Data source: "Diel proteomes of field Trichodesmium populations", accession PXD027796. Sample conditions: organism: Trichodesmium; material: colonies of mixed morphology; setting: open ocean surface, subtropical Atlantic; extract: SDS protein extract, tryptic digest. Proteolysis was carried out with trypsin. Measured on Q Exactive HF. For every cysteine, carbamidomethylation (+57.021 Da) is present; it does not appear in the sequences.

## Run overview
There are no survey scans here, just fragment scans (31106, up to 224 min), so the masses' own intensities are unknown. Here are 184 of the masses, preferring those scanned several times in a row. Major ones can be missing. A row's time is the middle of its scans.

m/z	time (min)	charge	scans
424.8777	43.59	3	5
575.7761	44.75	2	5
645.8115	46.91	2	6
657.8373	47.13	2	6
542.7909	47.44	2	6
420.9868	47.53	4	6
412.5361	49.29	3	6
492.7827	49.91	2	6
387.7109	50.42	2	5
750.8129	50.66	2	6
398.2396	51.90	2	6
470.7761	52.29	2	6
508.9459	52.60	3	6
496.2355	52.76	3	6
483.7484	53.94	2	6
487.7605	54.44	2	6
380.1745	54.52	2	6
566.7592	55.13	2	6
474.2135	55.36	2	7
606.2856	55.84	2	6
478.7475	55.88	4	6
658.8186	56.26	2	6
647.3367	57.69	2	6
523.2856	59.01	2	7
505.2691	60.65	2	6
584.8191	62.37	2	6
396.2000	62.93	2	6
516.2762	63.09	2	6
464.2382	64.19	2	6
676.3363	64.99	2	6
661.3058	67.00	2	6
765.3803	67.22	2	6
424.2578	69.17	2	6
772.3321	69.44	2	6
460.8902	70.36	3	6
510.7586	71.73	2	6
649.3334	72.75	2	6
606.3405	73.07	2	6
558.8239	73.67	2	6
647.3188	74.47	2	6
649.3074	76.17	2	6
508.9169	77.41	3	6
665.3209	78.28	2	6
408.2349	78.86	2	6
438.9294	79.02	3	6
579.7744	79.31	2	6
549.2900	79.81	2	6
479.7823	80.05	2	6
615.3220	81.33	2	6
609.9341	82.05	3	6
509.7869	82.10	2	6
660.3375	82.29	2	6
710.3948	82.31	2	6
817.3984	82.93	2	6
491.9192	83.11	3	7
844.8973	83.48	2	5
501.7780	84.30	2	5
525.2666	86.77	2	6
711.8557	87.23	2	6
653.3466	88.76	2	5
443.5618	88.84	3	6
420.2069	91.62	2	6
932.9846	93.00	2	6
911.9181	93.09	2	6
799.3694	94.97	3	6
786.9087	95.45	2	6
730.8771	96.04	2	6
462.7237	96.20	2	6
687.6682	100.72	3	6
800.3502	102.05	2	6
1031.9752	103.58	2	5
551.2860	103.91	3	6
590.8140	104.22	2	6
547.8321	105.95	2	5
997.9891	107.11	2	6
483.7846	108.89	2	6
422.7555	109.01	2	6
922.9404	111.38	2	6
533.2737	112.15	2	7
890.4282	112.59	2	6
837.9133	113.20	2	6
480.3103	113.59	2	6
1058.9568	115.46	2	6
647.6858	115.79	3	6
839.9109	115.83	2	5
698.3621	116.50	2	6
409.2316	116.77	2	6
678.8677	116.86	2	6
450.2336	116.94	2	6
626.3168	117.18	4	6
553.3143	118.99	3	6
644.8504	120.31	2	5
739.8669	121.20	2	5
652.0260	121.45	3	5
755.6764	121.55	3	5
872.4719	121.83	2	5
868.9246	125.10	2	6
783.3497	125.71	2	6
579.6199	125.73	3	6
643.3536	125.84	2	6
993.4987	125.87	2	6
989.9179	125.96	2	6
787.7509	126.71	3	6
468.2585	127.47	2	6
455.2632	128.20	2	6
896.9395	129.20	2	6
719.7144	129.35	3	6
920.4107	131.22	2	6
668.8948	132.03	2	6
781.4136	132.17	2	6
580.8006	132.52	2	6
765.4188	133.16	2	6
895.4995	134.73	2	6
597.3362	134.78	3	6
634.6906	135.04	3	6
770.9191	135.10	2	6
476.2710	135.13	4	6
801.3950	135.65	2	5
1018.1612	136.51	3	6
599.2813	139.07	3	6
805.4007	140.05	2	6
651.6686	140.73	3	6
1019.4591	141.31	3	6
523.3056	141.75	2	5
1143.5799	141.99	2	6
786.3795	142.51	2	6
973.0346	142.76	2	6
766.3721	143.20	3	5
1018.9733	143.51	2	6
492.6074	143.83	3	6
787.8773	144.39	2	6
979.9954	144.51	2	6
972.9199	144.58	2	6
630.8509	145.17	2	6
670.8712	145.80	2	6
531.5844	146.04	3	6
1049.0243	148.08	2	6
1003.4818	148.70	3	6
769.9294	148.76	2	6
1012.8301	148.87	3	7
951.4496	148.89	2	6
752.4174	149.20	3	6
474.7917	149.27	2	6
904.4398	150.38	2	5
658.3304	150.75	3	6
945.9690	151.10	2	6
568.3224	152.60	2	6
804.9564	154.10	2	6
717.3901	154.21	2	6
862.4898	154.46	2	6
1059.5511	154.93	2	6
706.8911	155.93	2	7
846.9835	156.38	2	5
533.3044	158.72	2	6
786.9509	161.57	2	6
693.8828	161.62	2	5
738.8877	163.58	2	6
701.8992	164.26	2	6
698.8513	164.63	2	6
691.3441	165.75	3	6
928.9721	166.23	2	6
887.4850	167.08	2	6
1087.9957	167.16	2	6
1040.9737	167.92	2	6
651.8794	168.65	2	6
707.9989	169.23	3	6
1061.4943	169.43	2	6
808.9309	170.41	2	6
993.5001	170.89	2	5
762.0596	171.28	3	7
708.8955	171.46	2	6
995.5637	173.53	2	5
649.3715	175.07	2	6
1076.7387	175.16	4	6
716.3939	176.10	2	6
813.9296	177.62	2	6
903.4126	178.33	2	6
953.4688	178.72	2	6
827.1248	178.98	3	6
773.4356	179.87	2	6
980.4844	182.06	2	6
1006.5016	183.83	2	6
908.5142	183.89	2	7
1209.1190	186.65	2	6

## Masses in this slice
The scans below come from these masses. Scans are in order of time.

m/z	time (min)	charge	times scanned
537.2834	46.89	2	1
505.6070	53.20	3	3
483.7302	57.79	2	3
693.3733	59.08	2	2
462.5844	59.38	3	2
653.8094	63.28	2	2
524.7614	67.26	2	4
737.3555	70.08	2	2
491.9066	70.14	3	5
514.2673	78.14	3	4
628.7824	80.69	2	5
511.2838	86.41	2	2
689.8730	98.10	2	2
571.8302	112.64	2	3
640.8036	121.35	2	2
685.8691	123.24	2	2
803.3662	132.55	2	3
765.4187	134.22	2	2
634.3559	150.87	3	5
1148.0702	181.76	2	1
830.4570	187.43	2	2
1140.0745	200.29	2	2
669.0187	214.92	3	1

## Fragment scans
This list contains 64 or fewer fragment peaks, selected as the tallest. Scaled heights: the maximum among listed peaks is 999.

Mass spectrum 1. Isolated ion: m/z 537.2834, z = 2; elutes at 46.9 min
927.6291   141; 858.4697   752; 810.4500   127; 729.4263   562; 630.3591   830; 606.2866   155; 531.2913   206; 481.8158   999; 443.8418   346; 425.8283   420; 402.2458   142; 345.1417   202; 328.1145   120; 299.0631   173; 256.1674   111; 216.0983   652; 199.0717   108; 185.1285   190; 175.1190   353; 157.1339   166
Peak assignments:
175.1190 → y1 +R
402.2458 → y3 +QV
531.2913 → y4 +E
630.3591 → y5 +V
729.4263 → y6 +V
858.4697 → y7 +E
216.0983 → b2 +SQ
345.1417 → b3 +E
199.0717 → b2-NH3
328.1145 → b3-NH3
First choice: SQEVVEQVR - near certain

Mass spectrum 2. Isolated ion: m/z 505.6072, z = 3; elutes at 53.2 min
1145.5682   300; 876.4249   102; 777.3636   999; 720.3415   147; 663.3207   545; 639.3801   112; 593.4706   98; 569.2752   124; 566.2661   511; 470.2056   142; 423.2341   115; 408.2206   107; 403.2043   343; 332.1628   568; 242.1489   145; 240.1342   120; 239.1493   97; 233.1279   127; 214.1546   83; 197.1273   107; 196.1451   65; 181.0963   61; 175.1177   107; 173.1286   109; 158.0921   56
Peak assignments:
175.1177 → y1 +R
403.2043 → y3 +NN
566.2661 → y4 +Y
663.3207 → y5 +P
332.1628 → y5 2+
720.3415 → y6 +G
777.3636 → y7 +G
876.4249 → y8 +V
1145.5682 → y11 +PAT
242.1489 → b2 +IQ
639.3801 → b6
158.0921 → y1-NH3
214.1546 → a2
First choice: IQKPATVGGPYNNR - near certain

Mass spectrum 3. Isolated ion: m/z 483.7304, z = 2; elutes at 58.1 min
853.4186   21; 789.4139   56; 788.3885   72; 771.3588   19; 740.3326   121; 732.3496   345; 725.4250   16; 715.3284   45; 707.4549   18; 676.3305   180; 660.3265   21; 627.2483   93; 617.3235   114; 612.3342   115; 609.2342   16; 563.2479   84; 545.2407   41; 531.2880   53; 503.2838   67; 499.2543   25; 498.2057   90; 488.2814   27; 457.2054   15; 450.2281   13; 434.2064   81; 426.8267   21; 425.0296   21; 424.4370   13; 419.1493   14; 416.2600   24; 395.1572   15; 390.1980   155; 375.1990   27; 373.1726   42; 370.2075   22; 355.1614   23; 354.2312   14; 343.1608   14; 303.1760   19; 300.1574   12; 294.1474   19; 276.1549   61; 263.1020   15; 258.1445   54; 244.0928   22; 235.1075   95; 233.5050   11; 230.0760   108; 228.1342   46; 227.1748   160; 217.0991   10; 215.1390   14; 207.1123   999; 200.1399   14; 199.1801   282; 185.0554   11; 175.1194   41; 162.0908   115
Peak assignments: no ion series assigned
First choice: no reliable match

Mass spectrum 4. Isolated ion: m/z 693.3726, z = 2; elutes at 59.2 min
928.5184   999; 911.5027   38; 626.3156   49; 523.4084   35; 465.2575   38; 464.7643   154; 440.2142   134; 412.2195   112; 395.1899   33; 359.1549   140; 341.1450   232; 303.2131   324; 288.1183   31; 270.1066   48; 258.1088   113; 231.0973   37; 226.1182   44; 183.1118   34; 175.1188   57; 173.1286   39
Peak assignments:
175.1188 → y1 +R
303.2131 → y2 +K
928.5184 → y8
464.7643 → y8 2+
258.1088 → b3 +AGE
359.1549 → b4 +T
341.1450 → b4-H2O
440.2142 → b5-H2O
226.1182 → int(PQ)
231.0973 → int(ET)
270.1066 → int(GET-H2O)
288.1183 → int(GET)
626.3156 → int(PQATLD)
First choice: AGETVPQATLDKR - very likely

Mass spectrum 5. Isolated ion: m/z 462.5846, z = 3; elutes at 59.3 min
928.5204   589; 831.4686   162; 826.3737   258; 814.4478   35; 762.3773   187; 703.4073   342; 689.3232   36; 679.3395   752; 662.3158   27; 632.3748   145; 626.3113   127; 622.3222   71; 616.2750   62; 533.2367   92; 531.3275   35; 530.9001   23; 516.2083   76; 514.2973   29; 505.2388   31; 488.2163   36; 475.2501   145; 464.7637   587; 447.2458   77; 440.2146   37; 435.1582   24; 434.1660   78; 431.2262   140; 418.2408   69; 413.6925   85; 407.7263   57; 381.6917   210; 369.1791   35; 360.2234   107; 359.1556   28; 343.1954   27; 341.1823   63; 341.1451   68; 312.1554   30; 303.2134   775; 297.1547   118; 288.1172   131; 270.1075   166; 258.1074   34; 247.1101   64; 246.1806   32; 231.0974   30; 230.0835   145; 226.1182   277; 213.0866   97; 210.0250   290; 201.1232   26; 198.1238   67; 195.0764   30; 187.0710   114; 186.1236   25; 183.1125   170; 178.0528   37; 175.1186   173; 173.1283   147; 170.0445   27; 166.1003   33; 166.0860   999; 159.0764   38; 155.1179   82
Same neutral mass as scan 4, in a different charge state and at about the same time. The peaks in common include that scan's b3, b4, y1, y2, y8 and y8 2+.
Peak assignments:
175.1186 → y1 +R
303.2134 → y2 +K
418.2408 → y3 +D
531.3275 → y4 +L
632.3748 → y5 +T
703.4073 → y6 +A
831.4686 → y7 +Q
928.5204 → y8 +P
464.7637 → y8 2+
514.2973 → y9 2+ +V
258.1074 → b3 +AGE
359.1556 → b4 +T
814.4478 → y7-NH3
407.7263 → y7-NH3 2+
341.1451 → b4-H2O
440.2146 → b5-H2O
270.1075 → int(GET-H2O)
288.1172 → int(GET)
297.1547 → int(PQA)
626.3113 → int(PQATLD)
First choice: AGETVPQATLDKR - near certain

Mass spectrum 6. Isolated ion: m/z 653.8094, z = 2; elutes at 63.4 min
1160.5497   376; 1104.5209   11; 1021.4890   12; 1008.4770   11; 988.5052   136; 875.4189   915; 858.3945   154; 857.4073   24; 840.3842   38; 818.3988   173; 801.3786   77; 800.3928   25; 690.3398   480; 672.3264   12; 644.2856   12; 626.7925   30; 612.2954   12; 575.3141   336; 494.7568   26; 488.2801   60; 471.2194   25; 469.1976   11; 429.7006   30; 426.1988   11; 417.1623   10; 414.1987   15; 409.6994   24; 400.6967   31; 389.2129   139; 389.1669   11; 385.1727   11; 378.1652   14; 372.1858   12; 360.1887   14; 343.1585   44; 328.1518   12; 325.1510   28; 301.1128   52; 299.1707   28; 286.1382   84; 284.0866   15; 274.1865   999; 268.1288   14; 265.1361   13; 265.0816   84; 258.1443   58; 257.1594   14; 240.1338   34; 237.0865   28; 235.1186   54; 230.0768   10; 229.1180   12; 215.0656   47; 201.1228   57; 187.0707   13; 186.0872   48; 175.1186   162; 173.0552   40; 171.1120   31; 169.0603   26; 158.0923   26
Peak assignments: no ion series assigned
First choice: no peptide assigned

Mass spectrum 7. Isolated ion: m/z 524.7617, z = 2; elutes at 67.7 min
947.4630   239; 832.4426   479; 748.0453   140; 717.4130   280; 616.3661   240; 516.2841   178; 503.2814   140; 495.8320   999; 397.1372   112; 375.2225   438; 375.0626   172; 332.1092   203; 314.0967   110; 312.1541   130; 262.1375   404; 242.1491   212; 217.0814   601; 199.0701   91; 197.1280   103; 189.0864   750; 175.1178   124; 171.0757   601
Peak assignments:
262.1375 → y2 +DK
375.2225 → y3 +L
503.2814 → y4 +Q
616.3661 → y5 +L
717.4130 → y6 +T
832.4426 → y7 +D
947.4630 → y8 +D
217.0814 → b2 +TD
332.1092 → b3 +D
199.0701 → b2-H2O
314.0967 → b3-H2O
189.0864 → a2
242.1491 → int(LQ)
First choice: TDDTLQLDK - near certain

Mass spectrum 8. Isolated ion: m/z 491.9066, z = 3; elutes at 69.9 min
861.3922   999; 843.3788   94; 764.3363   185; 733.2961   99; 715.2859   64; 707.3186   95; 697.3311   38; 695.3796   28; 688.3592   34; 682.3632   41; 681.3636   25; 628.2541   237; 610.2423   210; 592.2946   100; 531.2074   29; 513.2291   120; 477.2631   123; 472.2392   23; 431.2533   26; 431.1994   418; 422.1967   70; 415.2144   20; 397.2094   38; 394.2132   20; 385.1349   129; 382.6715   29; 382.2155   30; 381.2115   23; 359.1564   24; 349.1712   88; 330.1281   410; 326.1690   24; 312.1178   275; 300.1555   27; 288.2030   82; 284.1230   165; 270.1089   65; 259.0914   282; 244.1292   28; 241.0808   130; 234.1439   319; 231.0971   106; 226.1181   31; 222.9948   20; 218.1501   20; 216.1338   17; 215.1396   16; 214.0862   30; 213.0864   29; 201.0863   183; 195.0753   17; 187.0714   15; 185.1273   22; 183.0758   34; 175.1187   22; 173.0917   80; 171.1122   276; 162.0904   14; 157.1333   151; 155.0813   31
Peak assignments:
234.1439 → y2 +SK
349.1712 → y3 +D
477.2631 → y4 +K
592.2946 → y5 +D
707.3186 → y6 +D
764.3363 → y7 +G
382.6715 → y7 2+
861.3922 → y8 +P
431.1994 → y8 2+
171.1122 → b2 +GI
300.1555 → b3 +E
216.1338 → y2-H2O
843.3788 → y8-H2O
422.1967 → y8-H2O 2+
155.0813 → int(PG)
157.1333 → int(AI-CO)
173.0917 → int(EA-CO)
183.0758 → int(EA-H2O)
185.1273 → int(AI)
201.0863 → int(EA)
231.0971 → int(EE-CO)
241.0808 → int(EE-H2O)
244.1292 → int(DK)
259.0914 → int(EE)
270.1089 → int(PGD)
312.1178 → int(EEA-H2O)
330.1281 → int(EEA)
359.1564 → int(DDK)
385.1349 → int(PGDD)
513.2291 → int(PGDDK)
628.2541 → int(PGDDKD)
First choice: GIEEAIPGDDKDSK - near certain

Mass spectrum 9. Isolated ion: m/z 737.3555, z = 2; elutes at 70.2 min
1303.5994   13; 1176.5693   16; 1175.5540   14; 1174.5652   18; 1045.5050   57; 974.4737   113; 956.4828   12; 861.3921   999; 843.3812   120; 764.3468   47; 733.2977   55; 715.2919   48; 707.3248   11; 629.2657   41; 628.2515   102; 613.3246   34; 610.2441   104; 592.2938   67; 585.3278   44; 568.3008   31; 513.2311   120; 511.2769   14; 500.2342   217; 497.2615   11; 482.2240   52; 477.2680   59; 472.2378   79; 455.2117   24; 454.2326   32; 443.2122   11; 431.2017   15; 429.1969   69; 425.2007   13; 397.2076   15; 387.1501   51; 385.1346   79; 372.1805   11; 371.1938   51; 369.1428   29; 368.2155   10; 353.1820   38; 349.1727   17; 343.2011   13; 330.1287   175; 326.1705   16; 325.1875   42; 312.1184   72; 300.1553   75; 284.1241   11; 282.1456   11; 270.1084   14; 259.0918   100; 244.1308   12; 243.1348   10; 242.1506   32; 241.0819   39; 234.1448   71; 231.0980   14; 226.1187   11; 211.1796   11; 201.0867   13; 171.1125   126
Same neutral mass as scan 8, at another charge and at about the same time. The peaks in common include scan 8's y2, y3, y4, y5, y6, y7, y8 and y8 2+.
Peak assignments:
234.1448 → y2 +SK
349.1727 → y3 +D
477.2680 → y4 +K
592.2938 → y5 +D
707.3248 → y6 +D
764.3468 → y7 +G
861.3921 → y8 +P
431.2017 → y8 2+
974.4737 → y9 +I
1045.5050 → y10 +A
1174.5652 → y11 +E
1303.5994 → y12 +E
171.1125 → b2 +GI
300.1553 → b3 +E
429.1969 → b4 +E
500.2342 → b5 +A
613.3246 → b6 +I
843.3812 → y8-H2O
956.4828 → y9-H2O
282.1456 → b3-H2O
482.2240 → b5-H2O
472.2378 → a5
585.3278 → a6
201.0867 → int(EA)
231.0980 → int(EE-CO)
241.0819 → int(EE-H2O)
243.1348 → int(IE)
244.1308 → int(DK)
259.0918 → int(EE)
270.1084 → int(PGD)
312.1184 → int(EEA-H2O)
330.1287 → int(EEA)
385.1346 → int(PGDD)
443.2122 → int(IEEA)
513.2311 → int(PGDDK)
First choice: GIEEAIPGDDKDSK - near certain

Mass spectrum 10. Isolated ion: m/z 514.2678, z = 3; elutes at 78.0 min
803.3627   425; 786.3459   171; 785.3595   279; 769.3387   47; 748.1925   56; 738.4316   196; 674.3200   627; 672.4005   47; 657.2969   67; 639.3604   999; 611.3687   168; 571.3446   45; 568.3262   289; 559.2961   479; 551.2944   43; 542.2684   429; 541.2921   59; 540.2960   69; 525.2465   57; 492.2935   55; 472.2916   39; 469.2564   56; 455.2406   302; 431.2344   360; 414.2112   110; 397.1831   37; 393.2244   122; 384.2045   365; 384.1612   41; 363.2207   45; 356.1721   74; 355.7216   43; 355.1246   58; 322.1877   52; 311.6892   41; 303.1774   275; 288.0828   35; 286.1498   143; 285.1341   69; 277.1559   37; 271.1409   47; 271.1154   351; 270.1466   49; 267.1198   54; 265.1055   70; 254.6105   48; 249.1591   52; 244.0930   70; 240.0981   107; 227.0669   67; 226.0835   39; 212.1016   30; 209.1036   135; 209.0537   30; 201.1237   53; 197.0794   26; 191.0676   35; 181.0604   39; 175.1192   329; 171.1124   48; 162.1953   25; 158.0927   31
Peak assignments: no ion series assigned
First choice: unknown

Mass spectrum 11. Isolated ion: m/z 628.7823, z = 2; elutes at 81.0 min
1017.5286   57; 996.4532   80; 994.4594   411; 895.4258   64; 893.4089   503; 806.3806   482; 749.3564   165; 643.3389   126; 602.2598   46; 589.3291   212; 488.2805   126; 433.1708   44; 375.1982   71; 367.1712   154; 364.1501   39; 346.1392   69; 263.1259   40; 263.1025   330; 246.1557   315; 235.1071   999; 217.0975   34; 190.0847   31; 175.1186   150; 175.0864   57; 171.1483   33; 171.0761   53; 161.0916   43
Peak assignments:
175.1186 → y1 +R
246.1557 → y2 +A
375.1982 → y3 +E
488.2805 → y4 +I
589.3291 → y5 +T
749.3564 → y6 +C
806.3806 → y7 +G
893.4089 → y8 +S
994.4594 → y9 +T
263.1025 → b2 +DF
364.1501 → b3 +T
346.1392 → b3-H2O
433.1708 → b4-H2O
235.1071 → a2
First choice: DFTSGCTIEAR - near certain

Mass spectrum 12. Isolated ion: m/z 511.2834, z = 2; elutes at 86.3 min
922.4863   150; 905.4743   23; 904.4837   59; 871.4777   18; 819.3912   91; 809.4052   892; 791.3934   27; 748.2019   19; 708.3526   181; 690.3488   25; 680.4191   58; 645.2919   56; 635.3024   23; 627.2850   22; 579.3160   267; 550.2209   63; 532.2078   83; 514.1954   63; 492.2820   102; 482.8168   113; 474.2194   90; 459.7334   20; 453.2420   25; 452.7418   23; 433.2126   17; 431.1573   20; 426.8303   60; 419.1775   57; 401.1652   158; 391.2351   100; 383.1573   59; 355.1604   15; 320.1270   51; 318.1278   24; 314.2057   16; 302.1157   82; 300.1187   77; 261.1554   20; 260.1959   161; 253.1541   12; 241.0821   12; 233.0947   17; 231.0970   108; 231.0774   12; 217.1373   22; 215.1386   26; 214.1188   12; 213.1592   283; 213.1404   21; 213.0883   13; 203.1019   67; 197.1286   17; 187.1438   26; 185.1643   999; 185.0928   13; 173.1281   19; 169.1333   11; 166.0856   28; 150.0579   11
Peak assignments:
260.1959 → y2 +LK
391.2351 → y3 +M
492.2820 → y4 +T
579.3160 → y5 +S
708.3526 → y6 +E
809.4052 → y7 +T
922.4863 → y8 +L
213.1592 → b2 +VL
314.2057 → b3 +T
690.3488 → y6-H2O
791.3934 → y7-H2O
904.4837 → y8-H2O
452.7418 → y8-H2O 2+
185.1643 → a2
187.1438 → int(LT-CO)
197.1286 → int(LT-H2O)
203.1019 → int(TE-CO)
215.1386 → int(LT)
231.0970 → int(TE)
233.0947 → int(TM)
300.1187 → int(TES-H2O)
302.1157 → int(STM-H2O)
318.1278 → int(TES)
320.1270 → int(STM)
419.1775 → int(TEST)
433.2126 → int(STML)
453.2420 → y8-H2O 2+ isotope
First choice: VLTESTMLK - near certain

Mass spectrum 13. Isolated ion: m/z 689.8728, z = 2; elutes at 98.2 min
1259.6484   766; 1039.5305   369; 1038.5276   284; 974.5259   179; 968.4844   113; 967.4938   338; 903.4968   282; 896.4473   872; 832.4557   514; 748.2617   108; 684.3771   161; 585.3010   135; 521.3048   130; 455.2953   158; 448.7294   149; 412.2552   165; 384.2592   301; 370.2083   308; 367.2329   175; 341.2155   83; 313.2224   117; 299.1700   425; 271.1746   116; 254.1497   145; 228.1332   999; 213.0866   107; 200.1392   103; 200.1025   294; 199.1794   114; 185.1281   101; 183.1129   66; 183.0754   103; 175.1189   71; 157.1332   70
Peak assignments: no ion series assigned
First choice: unknown

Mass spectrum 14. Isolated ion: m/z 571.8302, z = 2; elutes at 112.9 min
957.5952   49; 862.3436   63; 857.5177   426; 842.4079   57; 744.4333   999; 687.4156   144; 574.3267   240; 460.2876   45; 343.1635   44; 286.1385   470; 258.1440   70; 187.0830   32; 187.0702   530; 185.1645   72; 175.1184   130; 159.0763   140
Peak assignments:
175.1184 → y1 +R
460.2876 → y4 +TAI
574.3267 → y5 +N
687.4156 → y6 +I
744.4333 → y7 +G
857.5177 → y8 +I
187.0702 → b2 +GE
286.1385 → b3 +V
159.0763 → a2
258.1440 → a3
First choice: GEVIGINTAIR - near certain

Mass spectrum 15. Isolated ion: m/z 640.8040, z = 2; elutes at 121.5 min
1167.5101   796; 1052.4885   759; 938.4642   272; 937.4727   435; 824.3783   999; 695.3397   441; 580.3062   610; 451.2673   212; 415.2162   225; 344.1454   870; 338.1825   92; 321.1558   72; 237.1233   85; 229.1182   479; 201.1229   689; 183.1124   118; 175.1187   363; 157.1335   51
Peak assignments:
175.1187 → y1 +R
338.1825 → y2 +Y
451.2673 → y3 +I
580.3062 → y4 +E
695.3397 → y5 +D
824.3783 → y6 +E
1052.4885 → y8 +DI
1167.5101 → y9 +D
229.1182 → b2 +ID
344.1454 → b3 +D
321.1558 → y2-NH3
201.1229 → a2
First choice: IDDIEDEIYR - near certain

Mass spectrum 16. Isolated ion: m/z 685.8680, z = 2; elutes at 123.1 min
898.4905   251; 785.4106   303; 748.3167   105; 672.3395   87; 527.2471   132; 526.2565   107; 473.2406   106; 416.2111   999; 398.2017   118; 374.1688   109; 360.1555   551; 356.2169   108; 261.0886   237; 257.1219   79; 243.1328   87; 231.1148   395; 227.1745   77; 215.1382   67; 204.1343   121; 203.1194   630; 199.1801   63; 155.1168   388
Peak assignments: no ion series assigned
First choice: none found

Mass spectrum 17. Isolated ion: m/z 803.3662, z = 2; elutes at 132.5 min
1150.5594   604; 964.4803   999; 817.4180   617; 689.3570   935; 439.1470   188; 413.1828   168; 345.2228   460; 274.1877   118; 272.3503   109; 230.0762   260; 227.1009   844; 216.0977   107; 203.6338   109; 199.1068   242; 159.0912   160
Peak assignments:
274.1877 → y2 +VR
345.2228 → y3 +A
689.3570 → y7
817.4180 → y8 +Q
964.4803 → y9 +F
1150.5594 → y10 +W
230.0762 → b2 +DN
439.1470 → b4-NH3
199.1068 → int(PE-CO)
227.1009 → int(PE)
413.1828 → int(PEW)
159.0912 → immonium W
First choice: DNPEWFQGTADAVR - near certain

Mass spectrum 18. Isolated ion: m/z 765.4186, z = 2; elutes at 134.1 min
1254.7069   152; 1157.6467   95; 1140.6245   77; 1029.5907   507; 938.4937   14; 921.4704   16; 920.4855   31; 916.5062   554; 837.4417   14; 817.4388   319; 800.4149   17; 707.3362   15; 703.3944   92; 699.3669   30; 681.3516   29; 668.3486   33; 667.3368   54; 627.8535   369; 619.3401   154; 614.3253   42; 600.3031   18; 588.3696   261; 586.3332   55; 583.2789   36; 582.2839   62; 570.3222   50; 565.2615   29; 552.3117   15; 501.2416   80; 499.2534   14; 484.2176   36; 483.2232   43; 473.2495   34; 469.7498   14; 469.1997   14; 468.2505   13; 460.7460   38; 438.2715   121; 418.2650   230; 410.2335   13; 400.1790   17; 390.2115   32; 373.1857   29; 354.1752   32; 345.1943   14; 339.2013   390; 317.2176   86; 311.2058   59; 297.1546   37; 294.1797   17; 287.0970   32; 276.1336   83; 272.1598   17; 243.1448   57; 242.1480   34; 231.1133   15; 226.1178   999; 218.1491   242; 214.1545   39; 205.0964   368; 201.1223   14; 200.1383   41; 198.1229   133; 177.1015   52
Peak assignments:
218.1491 → y2 +AK
317.2176 → y3 +V
418.2650 → y4 +T
588.3696 → y6 +GI
703.3944 → y7 +D
817.4388 → y8 +N
916.5062 → y9 +V
1029.5907 → y10 +I
1157.6467 → y11 +Q
1254.7069 → y12 +P
627.8535 → y12 2+
205.0964 → b2 +FG
276.1336 → b3 +A
373.1857 → b4 +P
501.2416 → b5 +Q
614.3253 → b6 +I
200.1383 → y2-H2O
201.1223 → y2-NH3
800.4149 → y8-NH3
1140.6245 → y11-NH3
570.3222 → y11-H2O 2+
619.3401 → y12-NH3 2+
484.2176 → b5-NH3
177.1015 → a2
473.2495 → a5
586.3332 → a6
198.1229 → int(PQ-CO)
214.1545 → int(QI-CO)
226.1178 → int(PQ)
242.1480 → int(QI)
272.1598 → int(GIT)
287.0970 → int(NDG)
297.1546 → int(APQ)
339.2013 → int(PQI)
354.1752 → int(GAPQ)
400.1790 → int(NDGI)
438.2715 → int(PQIV)
552.3117 → int(PQIVN)
667.3368 → int(PQIVND)
First choice: FGAPQIVNDGITVAK - very likely

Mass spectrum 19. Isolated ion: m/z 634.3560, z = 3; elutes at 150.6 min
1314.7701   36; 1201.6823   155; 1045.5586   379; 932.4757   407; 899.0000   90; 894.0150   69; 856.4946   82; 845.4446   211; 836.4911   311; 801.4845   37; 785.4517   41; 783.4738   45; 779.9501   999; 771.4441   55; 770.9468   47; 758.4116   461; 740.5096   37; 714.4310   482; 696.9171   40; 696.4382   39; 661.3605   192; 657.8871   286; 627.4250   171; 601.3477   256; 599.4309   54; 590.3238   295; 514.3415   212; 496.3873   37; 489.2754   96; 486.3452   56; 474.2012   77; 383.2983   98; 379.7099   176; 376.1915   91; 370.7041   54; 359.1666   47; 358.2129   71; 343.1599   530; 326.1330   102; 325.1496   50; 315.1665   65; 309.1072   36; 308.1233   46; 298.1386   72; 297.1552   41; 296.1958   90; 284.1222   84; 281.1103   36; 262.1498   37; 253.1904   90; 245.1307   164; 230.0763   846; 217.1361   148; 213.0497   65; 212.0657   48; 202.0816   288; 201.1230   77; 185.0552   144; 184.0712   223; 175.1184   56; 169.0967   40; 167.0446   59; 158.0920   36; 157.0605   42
Peak assignments: no ion series assigned
First choice: not identified

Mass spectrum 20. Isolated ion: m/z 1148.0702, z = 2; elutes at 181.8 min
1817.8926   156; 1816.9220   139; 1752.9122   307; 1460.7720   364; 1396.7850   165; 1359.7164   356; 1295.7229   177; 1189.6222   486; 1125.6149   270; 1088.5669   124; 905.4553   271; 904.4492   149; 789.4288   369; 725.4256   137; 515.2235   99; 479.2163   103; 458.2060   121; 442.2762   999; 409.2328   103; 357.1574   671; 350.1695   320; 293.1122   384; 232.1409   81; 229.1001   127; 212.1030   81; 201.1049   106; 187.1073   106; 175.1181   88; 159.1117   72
Peak assignments:
175.1181 → y1 +R
232.1409 → y2 +G
442.2762 → y4 +PI
789.4288 → y7 +SM[+15.9949]I
904.4492 → y8 +D
1088.5669 → y10 +AI
1189.6222 → y11 +T
1359.7164 → y13 +GI
1460.7720 → y14 +T
1816.9220 → y17 +PMQ
187.1073 → b2 +SV
350.1695 → b3 +Y
479.2163 → b4 +E
725.4256 → y7-CH4SO
1125.6149 → y11-CH4SO
1295.7229 → y13-CH4SO
159.1117 → a2
201.1049 → int(PM-CO)
229.1001 → int(PM)
293.1122 → int(YE)
357.1574 → int(PMQ)
458.2060 → int(PMQT)
515.2235 → int(PMQTG)
First choice: SVYEPMQTGITAIDSM[+15.9949]IPIGR - near certain

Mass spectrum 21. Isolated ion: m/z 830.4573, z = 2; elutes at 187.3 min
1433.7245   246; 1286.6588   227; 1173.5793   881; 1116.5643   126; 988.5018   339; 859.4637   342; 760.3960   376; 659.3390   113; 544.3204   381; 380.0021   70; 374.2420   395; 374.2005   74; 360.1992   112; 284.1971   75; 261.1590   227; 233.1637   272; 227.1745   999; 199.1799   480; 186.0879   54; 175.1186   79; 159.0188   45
Peak assignments: no ion series assigned
First choice: no peptide assigned

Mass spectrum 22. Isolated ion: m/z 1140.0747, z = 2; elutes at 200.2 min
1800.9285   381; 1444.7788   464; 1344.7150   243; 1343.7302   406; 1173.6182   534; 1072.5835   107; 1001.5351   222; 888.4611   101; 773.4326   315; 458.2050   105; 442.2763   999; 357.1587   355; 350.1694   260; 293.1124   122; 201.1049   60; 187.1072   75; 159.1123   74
Against scan 20, the neutral mass is about 15.99 Da lighter. The peaks in common include scan 20's b2, b3 and y4. Shifted by that mass: that scan's y7 to 773.4326, y8 to 888.4611, y10 to 1072.5835, y11 to 1173.6182, y13 to 1343.7302.
Peak assignments:
442.2763 → y4
773.4326 → y7 +SMI
888.4611 → y8 +D
1001.5351 → y9 +I
1072.5835 → y10 +A
1173.6182 → y11 +T
1343.7302 → y13 +GI
1444.7788 → y14 +T
1800.9285 → y17 +PMQ
187.1072 → b2 +SV
350.1694 → b3 +Y
159.1123 → a2
293.1124 → int(YE)
357.1587 → int(PMQ)
458.2050 → int(PMQT)
First choice: SVYEPMQTGITAIDSMIPIGR - near certain

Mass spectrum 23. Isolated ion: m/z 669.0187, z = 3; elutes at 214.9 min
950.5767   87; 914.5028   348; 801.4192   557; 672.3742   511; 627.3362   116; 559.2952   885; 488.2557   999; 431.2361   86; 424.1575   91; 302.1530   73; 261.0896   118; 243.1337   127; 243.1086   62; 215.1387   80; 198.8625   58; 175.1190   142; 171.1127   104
Peak assignments:
175.1190 → y1 +R
431.2361 → y4 +NAA
488.2557 → y5 +G
559.2952 → y6 +A
672.3742 → y7 +L
801.4192 → y8 +E
914.5028 → y9 +L
171.1127 → b2 +AV
302.1530 → b3 +M
215.1387 → int(EI-CO)
243.1086 → int(AGN)
243.1337 → int(EI)
261.0896 → int(ME)
First choice: AVMEYLAAEILELAGNAAR - near certain

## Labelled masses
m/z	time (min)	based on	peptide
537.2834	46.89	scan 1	SQEVVEQVR
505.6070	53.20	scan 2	IQKPATVGGPYNNR
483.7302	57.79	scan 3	not assigned
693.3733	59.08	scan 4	AGETVPQATLDKR
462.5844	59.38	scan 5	AGETVPQATLDKR
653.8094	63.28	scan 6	not assigned
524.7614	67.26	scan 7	TDDTLQLDK
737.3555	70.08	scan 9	GIEEAIPGDDKDSK
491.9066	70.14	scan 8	GIEEAIPGDDKDSK
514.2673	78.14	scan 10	not assigned
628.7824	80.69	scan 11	DFTSGCTIEAR
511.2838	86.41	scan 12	VLTESTMLK
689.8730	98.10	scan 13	not assigned
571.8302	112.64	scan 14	GEVIGINTAIR
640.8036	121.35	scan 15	IDDIEDEIYR
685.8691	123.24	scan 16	not assigned
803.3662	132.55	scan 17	DNPEWFQGTADAVR
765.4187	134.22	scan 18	FGAPQIVNDGITVAK
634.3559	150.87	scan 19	not assigned
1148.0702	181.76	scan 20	SVYEPMQTGITAIDSM[+15.9949]IPIGR
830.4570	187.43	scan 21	not assigned
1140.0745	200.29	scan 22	SVYEPMQTGITAIDSMIPIGR
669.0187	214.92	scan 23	AVMEYLAAEILELAGNAAR